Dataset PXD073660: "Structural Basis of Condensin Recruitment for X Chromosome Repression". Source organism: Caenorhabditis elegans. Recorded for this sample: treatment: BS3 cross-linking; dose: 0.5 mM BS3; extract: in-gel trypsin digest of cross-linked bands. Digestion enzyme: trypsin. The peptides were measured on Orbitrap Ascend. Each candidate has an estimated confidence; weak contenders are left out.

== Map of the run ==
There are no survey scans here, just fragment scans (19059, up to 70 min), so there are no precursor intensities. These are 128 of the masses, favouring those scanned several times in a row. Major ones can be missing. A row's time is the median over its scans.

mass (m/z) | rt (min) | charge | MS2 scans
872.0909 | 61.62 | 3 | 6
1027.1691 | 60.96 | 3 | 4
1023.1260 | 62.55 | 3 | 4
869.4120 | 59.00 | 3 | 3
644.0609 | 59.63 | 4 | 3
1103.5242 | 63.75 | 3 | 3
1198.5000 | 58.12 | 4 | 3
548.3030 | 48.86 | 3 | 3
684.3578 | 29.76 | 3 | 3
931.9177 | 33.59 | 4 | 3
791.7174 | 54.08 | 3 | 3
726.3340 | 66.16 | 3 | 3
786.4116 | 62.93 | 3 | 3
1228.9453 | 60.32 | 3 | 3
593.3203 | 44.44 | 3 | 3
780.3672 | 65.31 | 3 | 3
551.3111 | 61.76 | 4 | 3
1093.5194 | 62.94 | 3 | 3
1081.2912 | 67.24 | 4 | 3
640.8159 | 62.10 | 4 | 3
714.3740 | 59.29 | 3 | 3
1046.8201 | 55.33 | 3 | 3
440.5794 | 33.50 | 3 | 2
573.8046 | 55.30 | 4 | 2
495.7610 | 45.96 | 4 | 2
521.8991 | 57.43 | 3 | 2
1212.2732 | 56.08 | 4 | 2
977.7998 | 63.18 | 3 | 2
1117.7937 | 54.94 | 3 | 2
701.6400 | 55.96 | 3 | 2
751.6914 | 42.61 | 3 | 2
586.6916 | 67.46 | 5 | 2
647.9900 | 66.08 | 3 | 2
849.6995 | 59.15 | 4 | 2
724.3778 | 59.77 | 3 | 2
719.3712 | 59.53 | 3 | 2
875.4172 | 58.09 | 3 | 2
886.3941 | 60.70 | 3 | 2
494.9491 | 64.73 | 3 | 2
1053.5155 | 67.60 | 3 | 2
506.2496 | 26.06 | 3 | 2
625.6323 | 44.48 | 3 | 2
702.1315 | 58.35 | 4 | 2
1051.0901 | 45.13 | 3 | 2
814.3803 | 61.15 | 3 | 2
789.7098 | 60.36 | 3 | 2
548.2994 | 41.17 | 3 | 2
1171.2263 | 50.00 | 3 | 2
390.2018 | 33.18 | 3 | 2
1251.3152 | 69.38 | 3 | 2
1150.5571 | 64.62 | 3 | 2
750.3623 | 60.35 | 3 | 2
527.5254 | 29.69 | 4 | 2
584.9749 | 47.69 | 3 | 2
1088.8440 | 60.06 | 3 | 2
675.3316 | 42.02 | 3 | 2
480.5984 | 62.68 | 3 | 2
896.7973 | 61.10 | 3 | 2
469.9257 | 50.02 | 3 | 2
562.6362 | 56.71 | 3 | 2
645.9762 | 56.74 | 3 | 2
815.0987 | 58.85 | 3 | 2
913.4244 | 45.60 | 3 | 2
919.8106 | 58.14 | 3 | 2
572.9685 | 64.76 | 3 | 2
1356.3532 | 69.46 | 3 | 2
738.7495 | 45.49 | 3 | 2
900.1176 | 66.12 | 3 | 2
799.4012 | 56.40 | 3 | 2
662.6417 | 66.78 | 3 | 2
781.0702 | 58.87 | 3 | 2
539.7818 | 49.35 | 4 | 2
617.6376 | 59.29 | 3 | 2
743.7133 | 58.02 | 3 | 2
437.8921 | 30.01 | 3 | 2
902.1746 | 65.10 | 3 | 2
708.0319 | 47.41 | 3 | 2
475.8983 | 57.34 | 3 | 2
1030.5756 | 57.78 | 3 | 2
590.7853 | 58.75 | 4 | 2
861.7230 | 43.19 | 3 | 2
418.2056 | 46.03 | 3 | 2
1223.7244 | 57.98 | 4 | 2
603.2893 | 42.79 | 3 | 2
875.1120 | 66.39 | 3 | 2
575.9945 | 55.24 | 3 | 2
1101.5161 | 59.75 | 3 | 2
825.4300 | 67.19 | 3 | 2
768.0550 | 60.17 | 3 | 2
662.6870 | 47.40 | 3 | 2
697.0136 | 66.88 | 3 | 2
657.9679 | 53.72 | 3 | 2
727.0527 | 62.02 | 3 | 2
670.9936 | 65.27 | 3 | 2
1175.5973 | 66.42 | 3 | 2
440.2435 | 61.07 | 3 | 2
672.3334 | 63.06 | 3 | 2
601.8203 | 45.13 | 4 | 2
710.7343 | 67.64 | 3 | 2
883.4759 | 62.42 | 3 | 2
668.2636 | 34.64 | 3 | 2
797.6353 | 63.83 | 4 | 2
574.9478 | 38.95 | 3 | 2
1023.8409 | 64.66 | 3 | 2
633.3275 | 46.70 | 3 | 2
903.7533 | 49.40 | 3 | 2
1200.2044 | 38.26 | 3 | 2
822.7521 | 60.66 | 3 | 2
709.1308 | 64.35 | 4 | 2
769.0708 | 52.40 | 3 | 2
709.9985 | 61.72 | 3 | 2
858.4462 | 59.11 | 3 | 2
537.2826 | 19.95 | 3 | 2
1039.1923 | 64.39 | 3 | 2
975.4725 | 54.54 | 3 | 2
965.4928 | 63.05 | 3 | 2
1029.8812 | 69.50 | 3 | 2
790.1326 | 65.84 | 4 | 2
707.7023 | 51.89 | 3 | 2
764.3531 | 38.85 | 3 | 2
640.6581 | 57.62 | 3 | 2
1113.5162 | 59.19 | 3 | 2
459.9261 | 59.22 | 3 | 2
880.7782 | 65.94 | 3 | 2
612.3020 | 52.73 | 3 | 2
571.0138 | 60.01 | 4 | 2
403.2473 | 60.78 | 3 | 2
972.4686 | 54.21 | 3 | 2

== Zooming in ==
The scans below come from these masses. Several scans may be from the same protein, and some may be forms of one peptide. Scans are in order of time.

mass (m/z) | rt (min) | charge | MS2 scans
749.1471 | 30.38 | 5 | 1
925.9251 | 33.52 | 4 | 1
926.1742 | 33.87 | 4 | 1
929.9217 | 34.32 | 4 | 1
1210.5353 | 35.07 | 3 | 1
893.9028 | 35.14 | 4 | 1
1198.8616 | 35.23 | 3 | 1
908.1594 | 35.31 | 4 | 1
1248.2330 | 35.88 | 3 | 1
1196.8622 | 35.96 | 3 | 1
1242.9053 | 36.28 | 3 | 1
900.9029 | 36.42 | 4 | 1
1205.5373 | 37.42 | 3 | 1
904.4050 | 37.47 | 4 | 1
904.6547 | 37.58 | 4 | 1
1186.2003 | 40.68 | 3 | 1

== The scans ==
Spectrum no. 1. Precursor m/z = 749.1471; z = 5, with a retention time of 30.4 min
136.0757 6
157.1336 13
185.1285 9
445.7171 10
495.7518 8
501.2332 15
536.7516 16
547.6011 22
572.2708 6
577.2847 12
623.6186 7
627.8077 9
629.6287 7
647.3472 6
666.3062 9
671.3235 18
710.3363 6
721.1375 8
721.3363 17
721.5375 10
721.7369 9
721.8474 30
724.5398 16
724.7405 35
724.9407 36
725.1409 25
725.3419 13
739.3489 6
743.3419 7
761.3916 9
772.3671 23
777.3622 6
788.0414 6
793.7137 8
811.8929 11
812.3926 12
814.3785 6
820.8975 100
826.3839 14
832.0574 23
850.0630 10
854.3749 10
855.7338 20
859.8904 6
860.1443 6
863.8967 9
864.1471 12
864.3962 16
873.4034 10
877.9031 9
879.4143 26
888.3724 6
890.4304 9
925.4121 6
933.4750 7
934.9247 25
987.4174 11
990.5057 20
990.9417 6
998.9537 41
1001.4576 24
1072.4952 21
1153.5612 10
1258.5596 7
Labelled peaks:
647.3472  y5
761.3916  y6
933.4750  y8
990.5057  y9
495.7518  y9++
1153.5612  y10
577.2847  y10++
627.8077  y11++
671.3235  y12++
721.8474  y13++
772.3671  y14++
820.8975  y15++
547.6011  y15+++
793.7137  y21+++
185.1285  b2
811.8929  y15-H2O++
864.3962  b15-H2O++
157.1336  a2
136.0757  immonium Y
812.3926  y15-H2O++ isotope
Suggested sequence: ALTEMPDYQAAD(+57.02)ERPNNQPTTSTYGTANTENRK (10%); alternatively ALTEMPD(+57.02)YQAADERPNNQPTTSTYGTANTENRK (10%); alternatively ALTEMPDYQAADE(+57.02)RPNNQPTTSTYGTANTENRK (10%); alternatively ALTE(+57.02)MPDYQAADERPNNQPTTSTYGTANTENRK (10%)
The site of the modification is ambiguous.
Protein: Condensin complex subunit dpy-26 (dpy-26, G5EGE9), if the peptide is right

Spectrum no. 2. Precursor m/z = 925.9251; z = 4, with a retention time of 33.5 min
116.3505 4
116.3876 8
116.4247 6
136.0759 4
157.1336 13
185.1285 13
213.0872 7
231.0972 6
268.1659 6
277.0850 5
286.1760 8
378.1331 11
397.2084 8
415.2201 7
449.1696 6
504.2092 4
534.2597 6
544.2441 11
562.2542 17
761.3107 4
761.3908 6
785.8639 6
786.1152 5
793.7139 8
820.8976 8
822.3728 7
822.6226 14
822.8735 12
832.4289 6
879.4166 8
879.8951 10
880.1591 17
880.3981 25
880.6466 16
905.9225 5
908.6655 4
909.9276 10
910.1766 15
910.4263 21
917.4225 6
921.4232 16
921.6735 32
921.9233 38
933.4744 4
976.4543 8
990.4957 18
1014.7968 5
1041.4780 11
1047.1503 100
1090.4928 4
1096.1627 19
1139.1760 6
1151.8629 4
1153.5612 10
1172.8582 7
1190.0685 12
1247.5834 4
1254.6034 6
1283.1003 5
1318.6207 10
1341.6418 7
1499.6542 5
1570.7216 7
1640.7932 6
Labelled peaks:
761.3908  y6
832.4289  y7
933.4744  y8
990.4957  y9
1153.5612  y10
1254.6034  y11
1341.6418  y12
1640.7932  y15
820.8976  y15++
1190.0685  y21++
793.7139  y21+++
1247.5834  y22++
1283.1003  y23++
1318.6207  y24++
879.4166  y24+++
976.4543  y26+++
1014.7968  y27+++
1047.1503  y28+++
1096.1627  y29+++
1139.1760  y30+++
1172.8582  y31+++
879.8951  y31++++
185.1285  b2
286.1760  b3
415.2201  b4
562.2542  b5
268.1659  b3-H2O
397.2084  b4-H2O
544.2441  b5-H2O
157.1336  a2
534.2597  a5
909.9276  p-CH4SO++++
921.4232  p-H2O++++
921.6735  p-NH3++++
213.0872  PD internal
231.0972  TE internal
277.0850  EM(+15.99) internal
378.1331  TEM(+15.99) internal
504.2092  PDYQ internal
136.0759  immonium Y
910.1766  p-CH4SO++++ isotope
910.4263  p-CH4SO++++ 2nd isotope
921.9233  p-NH3++++ isotope
Suggested sequence: ALTEM(+15.99)PDYQAADERPNNQPTTSTYGTANTENRK (99%)
Protein: Condensin complex subunit dpy-26 (dpy-26, G5EGE9)

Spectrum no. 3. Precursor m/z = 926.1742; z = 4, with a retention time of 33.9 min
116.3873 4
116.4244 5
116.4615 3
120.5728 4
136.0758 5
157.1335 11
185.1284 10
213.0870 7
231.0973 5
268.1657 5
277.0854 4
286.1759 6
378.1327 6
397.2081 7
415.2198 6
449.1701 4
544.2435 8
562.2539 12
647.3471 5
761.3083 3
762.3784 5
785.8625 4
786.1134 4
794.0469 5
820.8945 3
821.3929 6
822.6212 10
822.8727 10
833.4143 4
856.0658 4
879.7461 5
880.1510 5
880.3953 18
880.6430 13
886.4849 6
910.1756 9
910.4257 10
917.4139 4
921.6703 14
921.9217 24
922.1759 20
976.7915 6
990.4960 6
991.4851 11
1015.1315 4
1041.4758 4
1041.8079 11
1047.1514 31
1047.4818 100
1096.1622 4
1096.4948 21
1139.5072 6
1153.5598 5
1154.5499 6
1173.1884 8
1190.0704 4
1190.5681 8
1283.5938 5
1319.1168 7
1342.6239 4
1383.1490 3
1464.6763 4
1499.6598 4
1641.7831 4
Against scan 2, this peptide measures about 1.00 Da heavier. Shared peaks include that scan's b2, b3, b4 and b5. Moved by the same mass: scan 2's y6 to 762.3784, y7 to 833.4143, y9 to 991.4851, y10 to 1154.5499, y12 to 1342.6239.
Labelled peaks:
647.3471  y5
762.3784  y6
833.4143  y7
991.4851  y9
1154.5499  y10
1342.6239  y12
1641.7831  y15
821.3929  y15++
1190.5681  y21++
794.0469  y21+++
1283.5938  y23++
856.0658  y23+++
1319.1168  y24++
879.7461  y24+++
1383.1490  y25++
1464.6763  y26++
976.7915  y26+++
1015.1315  y27+++
1047.4818  y28+++
1096.4948  y29+++
1139.5072  y30+++
1173.1884  y31+++
185.1284  b2
286.1759  b3
415.2198  b4
562.2539  b5
268.1657  b3-H2O
397.2081  b4-H2O
544.2435  b5-H2O
157.1335  a2
910.1756  p-CH4SO++++
921.6703  p-H2O++++
921.9217  p-NH3++++
213.0870  PD internal
231.0973  TE internal
277.0854  EM(+15.99) internal
378.1327  TEM(+15.99) internal
136.0758  immonium Y
910.4257  p-CH4SO++++ isotope
922.1759  p-NH3++++ isotope
Suggested sequence: ALTEM(+15.99)PDYQAADERPNNQPTTSTYGTAN(+0.98)TENRK (95%)
Protein: Condensin complex subunit dpy-26 (dpy-26, G5EGE9)

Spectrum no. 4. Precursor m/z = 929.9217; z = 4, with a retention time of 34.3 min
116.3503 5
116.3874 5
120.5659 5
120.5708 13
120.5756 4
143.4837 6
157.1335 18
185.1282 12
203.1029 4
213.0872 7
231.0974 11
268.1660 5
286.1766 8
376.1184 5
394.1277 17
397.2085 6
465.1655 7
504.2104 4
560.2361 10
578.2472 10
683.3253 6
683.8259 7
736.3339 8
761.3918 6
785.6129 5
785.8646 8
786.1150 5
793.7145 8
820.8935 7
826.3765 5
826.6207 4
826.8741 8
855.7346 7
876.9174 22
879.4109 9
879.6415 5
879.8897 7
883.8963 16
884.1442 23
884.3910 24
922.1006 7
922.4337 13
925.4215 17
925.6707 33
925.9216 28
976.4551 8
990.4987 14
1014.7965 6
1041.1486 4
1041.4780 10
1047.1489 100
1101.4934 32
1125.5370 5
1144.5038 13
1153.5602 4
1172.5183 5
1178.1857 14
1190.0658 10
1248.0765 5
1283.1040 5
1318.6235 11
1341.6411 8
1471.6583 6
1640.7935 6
Compared with scan 2, this peptide measures about 15.99 Da heavier. The peaks in common include scan 2's y21++, y21+++, y23++, y24++, y24+++, y26+++, y27+++ and y28+++. Shifted by that mass, divided by the ion's charge: scan 2's b5 to 578.2472, y29+++ to 1101.4934, y30+++ to 1144.5038, y31+++ to 1178.1857, y31++++ to 883.8963.
Labelled peaks:
761.3918  y6
990.4987  y9
1153.5602  y10
1341.6411  y12
1640.7935  y15
820.8935  y15++
1125.5370  y20++
1190.0658  y21++
793.7145  y21+++
1283.1040  y23++
855.7346  y23+++
1318.6235  y24++
879.4109  y24+++
922.1006  y25+++
976.4551  y26+++
1014.7965  y27+++
1047.1489  y28+++
1101.4934  y29+++
1144.5038  y30+++
1178.1857  y31+++
883.8963  y31++++
185.1282  b2
286.1766  b3
578.2472  b5
268.1660  b3-H2O
397.2085  b4-H2O
560.2361  b5-H2O
157.1335  a2
925.4215  p-H2O++++
925.6707  p-NH3++++
203.1029  TT internal
213.0872  PD internal
231.0974  TE internal
376.1184  M(+31.99)PD internal
394.1277  TEM(+31.99) internal
504.2104  PDYQ internal
884.1442  y31++++ isotope
884.3910  y31++++ 2nd isotope
922.4337  y25+++ isotope
925.9216  p-NH3++++ isotope
Suggested sequence: ALTEM(+31.99)PDYQAADERPNNQPTTSTYGTANTENRK (90%)
Protein: Condensin complex subunit dpy-26 (dpy-26, G5EGE9)

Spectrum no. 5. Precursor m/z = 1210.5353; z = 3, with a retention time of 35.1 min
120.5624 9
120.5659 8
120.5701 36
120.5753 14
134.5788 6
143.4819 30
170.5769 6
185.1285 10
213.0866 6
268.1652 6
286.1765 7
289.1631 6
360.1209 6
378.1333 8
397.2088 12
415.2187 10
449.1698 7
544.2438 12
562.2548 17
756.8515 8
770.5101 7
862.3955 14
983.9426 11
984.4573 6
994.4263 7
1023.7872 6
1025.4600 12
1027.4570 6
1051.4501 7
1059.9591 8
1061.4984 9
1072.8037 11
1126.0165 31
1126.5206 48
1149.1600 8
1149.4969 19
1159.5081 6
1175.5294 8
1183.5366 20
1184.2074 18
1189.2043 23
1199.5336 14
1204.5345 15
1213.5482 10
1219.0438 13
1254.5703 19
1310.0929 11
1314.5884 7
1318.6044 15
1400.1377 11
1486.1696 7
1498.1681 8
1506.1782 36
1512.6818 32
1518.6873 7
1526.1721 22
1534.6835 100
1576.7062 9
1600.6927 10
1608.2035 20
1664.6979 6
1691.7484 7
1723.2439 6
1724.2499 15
Against scan 2, this peptide measures about 71.09 Da lighter. Recurring here: scan 2's b2, b3, b4 and b5. Moved by the same mass, divided by the ion's charge: scan 2's y8 to 862.3955, y31+++ to 1149.1600 (y30+++ here).
Labelled peaks:
289.1631  y2
862.3955  y8
1025.4600  y9
1126.5206  y10
1213.5482  y11
1314.5884  y12
1512.6818  y14
756.8515  y14++
1061.4984  y19++
1126.0165  y20++
1183.5366  y21++
1219.0438  y22++
1254.5703  y23++
1318.6044  y24++
1400.1377  y25++
1486.1696  y26++
1534.6835  y27++
1608.2035  y28++
1723.2439  y30++
1149.1600  y30+++
185.1285  b2
286.1765  b3
415.2187  b4
562.2548  b5
994.4263  b8
1664.6979  b14
1310.0929  y24-NH3++
1526.1721  y27-NH3++
268.1652  b3-H2O
397.2088  b4-H2O
544.2438  b5-H2O
1149.4969  b20-H2O++
1189.2043  p-CH4SO+++
1204.5345  p-H2O+++
360.1209  TEM(+15.99)-H2O internal
378.1333  TEM(+15.99) internal
Suggested sequence: ALTEM(+15.99)PD(+57.02)YQAADERPNNQPTTSTYGTANTENR (90%)
Protein: Condensin complex subunit dpy-26 (dpy-26, G5EGE9)

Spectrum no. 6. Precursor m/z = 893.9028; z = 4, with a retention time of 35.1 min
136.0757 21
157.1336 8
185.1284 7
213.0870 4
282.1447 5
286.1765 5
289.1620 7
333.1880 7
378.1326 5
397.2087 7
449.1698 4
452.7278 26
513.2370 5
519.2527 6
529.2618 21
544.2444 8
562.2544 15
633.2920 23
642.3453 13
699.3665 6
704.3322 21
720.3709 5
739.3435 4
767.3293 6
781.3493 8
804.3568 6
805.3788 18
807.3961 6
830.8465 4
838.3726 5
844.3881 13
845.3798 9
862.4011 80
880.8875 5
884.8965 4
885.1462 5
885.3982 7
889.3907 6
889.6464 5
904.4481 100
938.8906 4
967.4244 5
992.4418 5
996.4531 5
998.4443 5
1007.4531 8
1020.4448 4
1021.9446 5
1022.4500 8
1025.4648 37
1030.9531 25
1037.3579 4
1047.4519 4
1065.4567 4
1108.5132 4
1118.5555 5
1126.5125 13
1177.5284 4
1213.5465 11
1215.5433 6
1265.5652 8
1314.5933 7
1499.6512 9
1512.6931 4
Compared with scan 5, the neutral mass is about 57.00 Da lighter. The peaks in common include scan 5's b5, y2, y8, y9, y10, y11, y12 and y14.
Labelled peaks:
289.1620  y2
519.2527  y4
633.2920  y5
704.3322  y6
805.3788  y7
862.4011  y8
1025.4648  y9
513.2370  y9++
1126.5125  y10
1213.5465  y11
1314.5933  y12
1512.6931  y14
185.1284  b2
286.1765  b3
562.2544  b5
1065.4567  b9
804.3568  b14++
1030.9531  b18++
844.3881  y8-H2O
845.3798  y8-NH3
1007.4531  y9-H2O
397.2087  b4-H2O
544.2444  b5-H2O
1047.4519  b9-H2O
1021.9446  b18-H2O++
1265.5652  b23-H2O++
157.1336  a2
889.3907  p-H2O++++
889.6464  p-NH3++++
213.0870  PD internal
378.1326  TEM(+15.99) internal
136.0757  immonium Y
1022.4500  b18-H2O++ isotope
Suggested sequence: ALTEM(+15.99)PDYQAADERPNNQPTTSTYGTANTENR (99%)
Protein: Condensin complex subunit dpy-26 (dpy-26, G5EGE9)

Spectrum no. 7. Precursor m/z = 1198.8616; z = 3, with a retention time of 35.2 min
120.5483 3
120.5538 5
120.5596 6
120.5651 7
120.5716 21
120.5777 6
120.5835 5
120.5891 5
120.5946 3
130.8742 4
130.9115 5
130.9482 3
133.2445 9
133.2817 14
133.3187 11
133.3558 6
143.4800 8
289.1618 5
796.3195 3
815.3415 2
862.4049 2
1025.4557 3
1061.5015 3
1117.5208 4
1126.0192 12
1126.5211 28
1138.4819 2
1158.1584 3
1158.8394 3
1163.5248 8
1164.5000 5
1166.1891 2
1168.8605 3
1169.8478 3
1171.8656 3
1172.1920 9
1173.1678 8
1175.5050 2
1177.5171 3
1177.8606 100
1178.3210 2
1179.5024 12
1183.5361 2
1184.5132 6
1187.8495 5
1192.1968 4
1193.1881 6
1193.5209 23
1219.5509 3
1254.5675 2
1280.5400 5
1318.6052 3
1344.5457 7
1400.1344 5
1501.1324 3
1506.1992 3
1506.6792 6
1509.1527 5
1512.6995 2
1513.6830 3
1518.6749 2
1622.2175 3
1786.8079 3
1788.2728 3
Labelled peaks:
289.1618  y2
862.4049  y8
1025.4557  y9
1126.5211  y10
1512.6995  y14
1061.5015  y19++
1126.0192  y20++
1183.5361  y21++
1254.5675  y23++
1318.6052  y24++
1400.1344  y25++
1506.1992  y27++
796.3195  b7
1344.5457  b12
815.3415  b14++
1117.5208  y20-NH3++
1280.5400  b12-CH4SO
1193.1881  p-NH3+++
1193.5209  p-NH3+++ isotope
Suggested sequence: ALTEM(+15.99)PDYQAADERPNNQPTTSTYGTANTENR with a sodium ion in place of a proton (+21.982 Da) (unlocalised) (40%)
Protein: Condensin complex subunit dpy-26 (dpy-26, G5EGE9), if the peptide is right

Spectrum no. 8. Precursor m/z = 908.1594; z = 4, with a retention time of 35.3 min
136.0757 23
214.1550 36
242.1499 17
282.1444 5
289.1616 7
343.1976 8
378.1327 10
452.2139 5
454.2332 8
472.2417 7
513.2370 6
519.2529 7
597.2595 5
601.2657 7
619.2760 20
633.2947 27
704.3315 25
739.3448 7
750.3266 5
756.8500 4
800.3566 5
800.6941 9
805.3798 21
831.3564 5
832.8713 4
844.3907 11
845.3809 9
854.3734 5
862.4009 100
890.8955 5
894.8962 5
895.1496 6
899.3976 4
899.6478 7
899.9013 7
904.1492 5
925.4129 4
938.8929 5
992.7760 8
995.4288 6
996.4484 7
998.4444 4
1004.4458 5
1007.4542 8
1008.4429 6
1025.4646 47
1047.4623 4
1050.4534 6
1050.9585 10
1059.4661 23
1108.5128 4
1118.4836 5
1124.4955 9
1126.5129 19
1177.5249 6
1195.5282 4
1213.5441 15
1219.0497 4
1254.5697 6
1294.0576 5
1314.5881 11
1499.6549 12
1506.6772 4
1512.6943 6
Same neutral mass as scan 5, at another charge and at about the same time. A modification may sit on another residue here, which would move the fragments between the two sites. Recurring here: scan 5's y9, y10, y11, y12, y14, y14++, y22++ and y23++.
Labelled peaks:
289.1616  y2
519.2529  y4
633.2947  y5
704.3315  y6
805.3798  y7
862.4009  y8
1025.4646  y9
513.2370  y9++
1126.5129  y10
1213.5441  y11
1314.5881  y12
1512.6943  y14
756.8500  y14++
1219.0497  y22++
1254.5697  y23++
1004.4458  y27+++
242.1499  b2
343.1976  b3
472.2417  b4
619.2760  b5
831.3564  b7
832.8713  b14++
995.4288  b17++
1059.4661  b18++
844.3907  y8-H2O
845.3809  y8-NH3
1007.4542  y9-H2O
1008.4429  y9-NH3
1195.5282  y11-H2O
454.2332  b4-H2O
601.2657  b5-H2O
1050.4534  b18-H2O++
1050.9585  b18-NH3++
214.1550  a2
378.1327  TEM(+15.99) internal
136.0757  immonium Y
Suggested sequence: (+57.02)-ALTEM(+15.99)PDYQAADERPNNQPTTSTYGTANTENR (65%)
Protein: Condensin complex subunit dpy-26 (dpy-26, G5EGE9), if the peptide is right

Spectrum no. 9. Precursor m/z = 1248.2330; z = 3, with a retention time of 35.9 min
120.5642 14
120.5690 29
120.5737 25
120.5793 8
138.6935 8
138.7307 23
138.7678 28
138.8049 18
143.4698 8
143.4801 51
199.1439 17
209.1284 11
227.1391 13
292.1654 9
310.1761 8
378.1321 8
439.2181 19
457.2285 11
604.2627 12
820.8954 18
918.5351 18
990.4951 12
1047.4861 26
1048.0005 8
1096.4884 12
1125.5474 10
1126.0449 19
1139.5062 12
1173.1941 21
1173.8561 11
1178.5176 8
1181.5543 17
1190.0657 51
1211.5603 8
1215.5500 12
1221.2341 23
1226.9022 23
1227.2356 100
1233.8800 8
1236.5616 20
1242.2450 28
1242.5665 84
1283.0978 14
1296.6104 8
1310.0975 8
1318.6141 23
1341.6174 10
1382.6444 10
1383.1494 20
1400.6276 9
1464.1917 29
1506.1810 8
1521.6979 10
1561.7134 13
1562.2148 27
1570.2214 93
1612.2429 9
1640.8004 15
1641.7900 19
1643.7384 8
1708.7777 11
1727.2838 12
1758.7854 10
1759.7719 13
Labelled peaks:
209.1284  y3++
990.4951  y9
1640.8004  y15
820.8954  y15++
1047.4861  y19++
1125.5474  y20++
1190.0657  y21++
1283.0978  y23++
1318.6141  y24++
1382.6444  y25++
1464.1917  y26++
1521.6979  y27++
1570.2214  y28++
1643.7384  y29++
1758.7854  y31++
227.1391  b2
457.2285  b4
604.2627  b5
1178.5176  b10
1181.5543  y21-NH3++
1310.0975  y24-NH3++
1561.7134  y28-NH3++
310.1761  b3-H2O
439.2181  b4-H2O
199.1439  a2
1226.9022  p-CH4SO+++
1242.2450  p-H2O+++
1242.5665  p-NH3+++
378.1321  TEM(+15.99) internal
1126.0449  y20++ isotope
1383.1494  y25++ isotope
1562.2148  y28-NH3++ isotope
1641.7900  y15 isotope
Suggested sequence: (+42.01)-ALTEM(+15.99)PDYQAADERPNNQPTTSTYGTANTENRK (35%)
Protein: Condensin complex subunit dpy-26 (dpy-26, G5EGE9), if the peptide is right

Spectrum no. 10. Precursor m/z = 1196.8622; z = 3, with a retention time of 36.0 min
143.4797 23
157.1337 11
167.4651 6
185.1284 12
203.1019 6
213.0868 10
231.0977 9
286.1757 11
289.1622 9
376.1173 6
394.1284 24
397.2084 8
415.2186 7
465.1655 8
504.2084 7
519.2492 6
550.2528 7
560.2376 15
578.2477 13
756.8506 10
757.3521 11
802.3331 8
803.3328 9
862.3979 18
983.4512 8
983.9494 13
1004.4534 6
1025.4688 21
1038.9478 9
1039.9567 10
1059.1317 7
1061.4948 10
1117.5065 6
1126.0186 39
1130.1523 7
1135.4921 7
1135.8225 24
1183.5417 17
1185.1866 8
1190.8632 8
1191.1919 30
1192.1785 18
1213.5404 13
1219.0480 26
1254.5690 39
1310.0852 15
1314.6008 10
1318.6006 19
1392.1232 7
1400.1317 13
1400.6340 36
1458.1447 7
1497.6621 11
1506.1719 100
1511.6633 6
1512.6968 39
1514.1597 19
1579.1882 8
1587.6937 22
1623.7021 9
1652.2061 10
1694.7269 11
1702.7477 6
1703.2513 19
Against scan 4, this peptide measures about 128.09 Da lighter. The peaks in common include scan 4's b2, b3 and b5. Shifted by that mass, divided by the ion's charge: scan 4's y9 to 862.3979 (y8 here), y10 to 1025.4688 (y9 here), y12 to 1213.5404 (y11 here), y15 to 1512.6968 (y14 here), y15++ to 756.8506 (y14++ here).
Labelled peaks:
289.1622  y2
519.2492  y4
862.3979  y8
1025.4688  y9
1213.5404  y11
1314.6008  y12
1512.6968  y14
756.8506  y14++
983.4512  y18++
1061.4948  y19++
1126.0186  y20++
1183.5417  y21++
1219.0480  y22++
1254.5690  y23++
1318.6006  y24++
1400.1317  y25++
1506.1719  y27++
1587.6937  y28++
1652.2061  y29++
1702.7477  y30++
1135.4921  y30+++
185.1284  b2
286.1757  b3
415.2186  b4
578.2477  b5
1623.7021  b14
1038.9478  b18++
1117.5065  y20-NH3++
1310.0852  y24-NH3++
1497.6621  y27-NH3++
1579.1882  y28-NH3++
397.2084  b4-H2O
560.2376  b5-H2O
803.3328  b14-H2O++
157.1337  a2
550.2528  a5
1190.8632  p-H2O+++
1191.1919  p-NH3+++
203.1019  TT internal
213.0868  PD internal
231.0977  TE internal
376.1173  M(+31.99)PD internal
394.1284  TEM(+31.99) internal
504.2084  PDYQ internal
757.3521  y14++ isotope
983.9494  y18++ isotope
1135.8225  y30+++ isotope
1400.6340  y25++ isotope
1703.2513  y30++ isotope
Suggested sequence: ALTEM(+31.99)PDYQAADERPNNQPTTSTYGTANTENR (90%)
Protein: Condensin complex subunit dpy-26 (dpy-26, G5EGE9)

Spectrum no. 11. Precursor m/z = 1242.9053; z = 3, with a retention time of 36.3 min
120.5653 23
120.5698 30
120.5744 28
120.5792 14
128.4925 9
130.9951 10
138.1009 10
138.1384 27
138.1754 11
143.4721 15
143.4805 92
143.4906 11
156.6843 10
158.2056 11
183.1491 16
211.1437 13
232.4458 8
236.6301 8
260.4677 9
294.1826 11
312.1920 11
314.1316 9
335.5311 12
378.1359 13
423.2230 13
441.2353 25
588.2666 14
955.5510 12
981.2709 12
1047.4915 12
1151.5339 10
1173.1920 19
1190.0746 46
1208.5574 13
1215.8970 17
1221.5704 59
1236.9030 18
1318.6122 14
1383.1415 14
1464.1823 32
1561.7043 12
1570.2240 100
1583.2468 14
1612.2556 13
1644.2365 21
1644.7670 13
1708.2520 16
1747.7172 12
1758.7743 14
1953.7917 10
Labelled peaks:
1047.4915  y19++
1190.0746  y21++
1318.6122  y24++
1464.1823  y26++
1570.2240  y28++
1708.2520  y30++
1758.7743  y31++
211.1437  b2
312.1920  b3
441.2353  b4
588.2666  b5
1561.7043  y28-NH3++
294.1826  b3-H2O
423.2230  b4-H2O
183.1491  a2
1221.5704  p-CH4SO+++
1236.9030  p-H2O+++
Suggested sequence: (+26.02)-ALTEM(+15.99)PDYQAADERPNNQPTTSTYGTANTENRK (40%)
Protein: Condensin complex subunit dpy-26 (dpy-26, G5EGE9), if the peptide is right

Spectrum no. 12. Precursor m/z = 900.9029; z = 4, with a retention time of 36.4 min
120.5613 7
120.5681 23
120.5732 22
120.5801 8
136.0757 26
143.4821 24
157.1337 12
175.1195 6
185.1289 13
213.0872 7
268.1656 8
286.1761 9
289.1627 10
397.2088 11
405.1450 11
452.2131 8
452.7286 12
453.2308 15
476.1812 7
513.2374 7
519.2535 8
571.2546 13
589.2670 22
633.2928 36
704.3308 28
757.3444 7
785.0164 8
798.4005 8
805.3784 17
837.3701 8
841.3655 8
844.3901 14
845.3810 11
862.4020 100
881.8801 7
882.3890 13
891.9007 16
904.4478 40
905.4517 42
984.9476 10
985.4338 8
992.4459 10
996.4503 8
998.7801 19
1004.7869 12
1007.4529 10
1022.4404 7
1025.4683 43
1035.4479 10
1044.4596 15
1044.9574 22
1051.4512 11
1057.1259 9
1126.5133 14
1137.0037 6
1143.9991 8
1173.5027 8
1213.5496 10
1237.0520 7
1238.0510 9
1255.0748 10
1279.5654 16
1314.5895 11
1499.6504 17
Labelled peaks: nothing assigned
Suggested sequence: no confident match

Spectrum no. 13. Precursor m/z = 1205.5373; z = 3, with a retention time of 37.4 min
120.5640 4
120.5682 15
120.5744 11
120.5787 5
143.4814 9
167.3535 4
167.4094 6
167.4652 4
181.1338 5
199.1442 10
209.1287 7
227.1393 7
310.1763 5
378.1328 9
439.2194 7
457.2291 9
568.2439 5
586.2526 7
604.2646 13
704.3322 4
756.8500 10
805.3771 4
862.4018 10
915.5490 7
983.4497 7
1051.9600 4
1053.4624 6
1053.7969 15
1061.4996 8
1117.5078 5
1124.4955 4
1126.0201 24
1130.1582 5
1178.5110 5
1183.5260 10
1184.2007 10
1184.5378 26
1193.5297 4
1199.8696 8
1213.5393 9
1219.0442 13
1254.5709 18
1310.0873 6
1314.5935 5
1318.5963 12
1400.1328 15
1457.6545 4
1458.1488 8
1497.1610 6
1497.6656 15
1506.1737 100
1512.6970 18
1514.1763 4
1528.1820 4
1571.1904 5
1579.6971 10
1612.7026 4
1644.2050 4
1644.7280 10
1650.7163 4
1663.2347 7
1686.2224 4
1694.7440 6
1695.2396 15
Against scan 5, this peptide measures about 14.99 Da lighter. Recurring here: that scan's y14++, y19++, y20++, y21++, y22++, y23++, y24++ and y25++.
Labelled peaks:
704.3322  y6
805.3771  y7
862.4018  y8
1213.5393  y11
1314.5935  y12
1512.6970  y14
756.8500  y14++
983.4497  y18++
1061.4996  y19++
1126.0201  y20++
1183.5260  y21++
1219.0442  y22++
1254.5709  y23++
1318.5963  y24++
1400.1328  y25++
1457.6545  y26++
1506.1737  y27++
1579.6971  y28++
1644.2050  y29++
1694.7440  y30++
1130.1582  y30+++
227.1393  b2
457.2291  b4
604.2646  b5
1178.5110  b10
1051.9600  b18++
1117.5078  y20-NH3++
1310.0873  y24-NH3++
1497.1610  y27-H2O++
1497.6656  y27-NH3++
1571.1904  y28-NH3++
1686.2224  y30-NH3++
209.1287  b2-H2O
310.1763  b3-H2O
439.2194  b4-H2O
586.2526  b5-H2O
199.1442  a2
1184.2007  p-CH4SO+++
1199.8696  p-NH3+++
378.1328  TEM(+15.99) internal
1184.5378  p-CH4SO+++ isotope
1458.1488  y26++ isotope
1695.2396  y30++ isotope
Suggested sequence: (+42.01)-ALTEM(+15.99)PDYQAADERPNNQPTTSTYGTANTENR (85%)
Protein: Condensin complex subunit dpy-26 (dpy-26, G5EGE9)

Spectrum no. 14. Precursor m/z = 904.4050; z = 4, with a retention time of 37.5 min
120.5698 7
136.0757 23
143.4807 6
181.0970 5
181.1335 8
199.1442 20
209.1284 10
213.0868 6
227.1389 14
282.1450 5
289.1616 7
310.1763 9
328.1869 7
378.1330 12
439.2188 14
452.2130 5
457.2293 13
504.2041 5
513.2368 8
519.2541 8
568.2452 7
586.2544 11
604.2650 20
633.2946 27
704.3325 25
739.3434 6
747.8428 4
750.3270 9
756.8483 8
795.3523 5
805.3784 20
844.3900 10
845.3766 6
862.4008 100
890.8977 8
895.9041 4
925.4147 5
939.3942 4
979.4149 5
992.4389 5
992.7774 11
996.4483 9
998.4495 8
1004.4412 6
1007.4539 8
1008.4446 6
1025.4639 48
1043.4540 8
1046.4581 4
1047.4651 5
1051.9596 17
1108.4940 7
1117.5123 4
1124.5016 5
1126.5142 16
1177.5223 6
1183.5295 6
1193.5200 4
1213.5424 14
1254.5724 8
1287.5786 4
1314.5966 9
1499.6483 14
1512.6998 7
The same neutral mass as scan 13, in a different charge state and at about the same time. Shared peaks include scan 13's y7, y8, y11, y12, y14, y14++, y21++ and y23++.
Labelled peaks:
289.1616  y2
519.2541  y4
633.2946  y5
704.3325  y6
805.3784  y7
862.4008  y8
1025.4639  y9
513.2368  y9++
1126.5142  y10
1213.5424  y11
1314.5966  y12
1512.6998  y14
756.8483  y14++
1183.5295  y21++
1254.5724  y23++
1004.4412  y27+++
227.1389  b2
328.1869  b3
457.2293  b4
604.2650  b5
979.4149  b8
1051.9596  b18++
844.3900  y8-H2O
845.3766  y8-NH3
1007.4539  y9-H2O
1008.4446  y9-NH3
1108.4940  y10-H2O
747.8428  y14-H2O++
1117.5123  y20-NH3++
209.1284  b2-H2O
310.1763  b3-H2O
439.2188  b4-H2O
586.2544  b5-H2O
1043.4540  b18-NH3++
199.1442  a2
213.0868  PD internal
378.1330  TEM(+15.99) internal
136.0757  immonium Y
Suggested sequence: (+42.01)-ALTEM(+15.99)PDYQAADERPNNQPTTSTYGTANTENR (85%)
Protein: Condensin complex subunit dpy-26 (dpy-26, G5EGE9)

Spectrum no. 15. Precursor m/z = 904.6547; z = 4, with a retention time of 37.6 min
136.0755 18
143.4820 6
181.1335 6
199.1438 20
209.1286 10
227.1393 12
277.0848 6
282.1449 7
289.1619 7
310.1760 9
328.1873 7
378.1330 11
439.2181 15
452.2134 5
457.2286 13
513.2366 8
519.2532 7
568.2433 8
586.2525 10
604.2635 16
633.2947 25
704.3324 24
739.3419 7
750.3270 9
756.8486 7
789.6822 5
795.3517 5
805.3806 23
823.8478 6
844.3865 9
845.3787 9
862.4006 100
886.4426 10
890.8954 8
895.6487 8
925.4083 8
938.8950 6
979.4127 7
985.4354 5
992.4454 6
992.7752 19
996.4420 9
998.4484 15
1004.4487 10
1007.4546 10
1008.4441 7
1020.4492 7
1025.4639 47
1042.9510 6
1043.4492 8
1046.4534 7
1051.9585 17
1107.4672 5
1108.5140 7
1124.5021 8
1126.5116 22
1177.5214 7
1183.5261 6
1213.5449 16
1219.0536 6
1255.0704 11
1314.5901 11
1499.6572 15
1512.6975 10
Labelled peaks:
289.1619  y2
519.2532  y4
633.2947  y5
704.3324  y6
805.3806  y7
862.4006  y8
1025.4639  y9
513.2366  y9++
1126.5116  y10
1213.5449  y11
1314.5901  y12
1512.6975  y14
756.8486  y14++
1183.5261  y21++
1219.0536  y22++
1004.4487  y27+++
844.3865  y8-H2O
845.3787  y8-NH3
1007.4546  y9-H2O
1008.4441  y9-NH3
979.4127  b17-H2O++
1043.4492  b18-H2O++
277.0848  EM(+15.99) internal
378.1330  TEM(+15.99) internal
136.0755  immonium Y
Suggested sequence: (+43.01)-ALTEM(+15.99)PDYQAADERPNNQPTTSTYGTANTENR (30%)
Protein: Condensin complex subunit dpy-26 (dpy-26, G5EGE9), if the peptide is right

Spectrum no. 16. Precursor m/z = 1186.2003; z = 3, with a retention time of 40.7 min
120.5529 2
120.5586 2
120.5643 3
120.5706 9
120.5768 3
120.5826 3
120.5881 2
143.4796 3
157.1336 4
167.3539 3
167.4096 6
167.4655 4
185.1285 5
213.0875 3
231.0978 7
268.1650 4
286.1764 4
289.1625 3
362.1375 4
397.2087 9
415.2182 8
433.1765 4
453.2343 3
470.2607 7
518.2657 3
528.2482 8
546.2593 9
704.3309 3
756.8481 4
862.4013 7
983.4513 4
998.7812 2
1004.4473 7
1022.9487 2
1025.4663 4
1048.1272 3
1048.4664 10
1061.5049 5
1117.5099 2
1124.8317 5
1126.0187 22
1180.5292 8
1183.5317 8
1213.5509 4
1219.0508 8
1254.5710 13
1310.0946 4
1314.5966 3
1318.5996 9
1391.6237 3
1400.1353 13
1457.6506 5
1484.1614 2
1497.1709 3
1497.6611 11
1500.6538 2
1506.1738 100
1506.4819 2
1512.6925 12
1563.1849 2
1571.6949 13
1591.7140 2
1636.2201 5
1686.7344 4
Relative to scan 6, this peptide measures about 16.00 Da lighter. Recurring here: scan 6's b3, y2, y6, y8, y9, y11, y12 and y14. Shifted by that mass, divided by the ion's charge: scan 6's b5 to 546.2593, b18++ to 1022.9487.
Labelled peaks:
289.1625  y2
704.3309  y6
862.4013  y8
1025.4663  y9
1213.5509  y11
1314.5966  y12
1512.6925  y14
756.8481  y14++
983.4513  y18++
1061.5049  y19++
1126.0187  y20++
1183.5317  y21++
1219.0508  y22++
1254.5710  y23++
1318.5996  y24++
1400.1353  y25++
1457.6506  y26++
1506.1738  y27++
1571.6949  y28++
1636.2201  y29++
1686.7344  y30++
1124.8317  y30+++
185.1285  b2
286.1764  b3
415.2182  b4
546.2593  b5
1591.7140  b14
1022.9487  b18++
1117.5099  y20-NH3++
1310.0946  y24-NH3++
1391.6237  y25-NH3++
1497.1709  y27-H2O++
1497.6611  y27-NH3++
1563.1849  y28-NH3++
268.1650  b3-H2O
397.2087  b4-H2O
528.2482  b5-H2O
157.1336  a2
518.2657  a5
1180.5292  p-NH3+++
213.0875  PD internal
231.0978  TE internal
362.1375  TEM internal
Suggested sequence: ALTEMPDYQAADERPNNQPTTSTYGTANTENR (99%)
Protein: Condensin complex subunit dpy-26 (dpy-26, G5EGE9)

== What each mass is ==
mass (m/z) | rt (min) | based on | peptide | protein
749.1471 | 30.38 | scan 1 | ALTEMPDYQAAD(+57.02)ERPNNQPTTSTYGTANTENRK (only a guess) | dpy-26, if the peptide is right
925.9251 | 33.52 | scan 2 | ALTEM(+15.99)PDYQAADERPNNQPTTSTYGTANTENRK | dpy-26
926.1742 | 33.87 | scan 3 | ALTEM(+15.99)PDYQAADERPNNQPTTSTYGTAN(+0.98)TENRK | dpy-26
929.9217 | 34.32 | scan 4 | ALTEM(+31.99)PDYQAADERPNNQPTTSTYGTANTENRK | dpy-26
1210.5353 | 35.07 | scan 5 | ALTEM(+15.99)PD(+57.02)YQAADERPNNQPTTSTYGTANTENR | dpy-26
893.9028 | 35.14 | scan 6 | ALTEM(+15.99)PDYQAADERPNNQPTTSTYGTANTENR | dpy-26
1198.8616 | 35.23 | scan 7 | ALTEM(+15.99)PDYQAADERPNNQPTTSTYGTANTENR, carrying a sodium ion in place of a proton (+21.982 Da) at an undetermined site (only a guess) | dpy-26, if the peptide is right
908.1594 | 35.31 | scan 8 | (+57.02)-ALTEM(+15.99)PDYQAADERPNNQPTTSTYGTANTENR (uncertain) | dpy-26, if the peptide is right
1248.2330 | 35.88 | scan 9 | (+42.01)-ALTEM(+15.99)PDYQAADERPNNQPTTSTYGTANTENRK (only a guess) | dpy-26, if the peptide is right
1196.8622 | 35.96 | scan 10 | ALTEM(+31.99)PDYQAADERPNNQPTTSTYGTANTENR | dpy-26
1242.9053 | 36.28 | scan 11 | (+26.02)-ALTEM(+15.99)PDYQAADERPNNQPTTSTYGTANTENRK (only a guess) | dpy-26, if the peptide is right
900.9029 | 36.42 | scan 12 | unknown | -
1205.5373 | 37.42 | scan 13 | (+42.01)-ALTEM(+15.99)PDYQAADERPNNQPTTSTYGTANTENR | dpy-26
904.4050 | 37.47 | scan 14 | (+42.01)-ALTEM(+15.99)PDYQAADERPNNQPTTSTYGTANTENR | dpy-26
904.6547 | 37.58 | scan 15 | (+43.01)-ALTEM(+15.99)PDYQAADERPNNQPTTSTYGTANTENR (only a guess) | dpy-26, if the peptide is right
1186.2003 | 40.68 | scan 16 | ALTEMPDYQAADERPNNQPTTSTYGTANTENR | dpy-26

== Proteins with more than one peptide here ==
- Scans 2, 3, 4, 5, 6, 10, 13, 14 and 16: 2 peptides of Condensin complex subunit dpy-26 (dpy-26, G5EGE9). These scans cover residues 1091-1123 of its 1263 residues. Scans 1, 7, 8, 9, 11 and 15 may belong here too.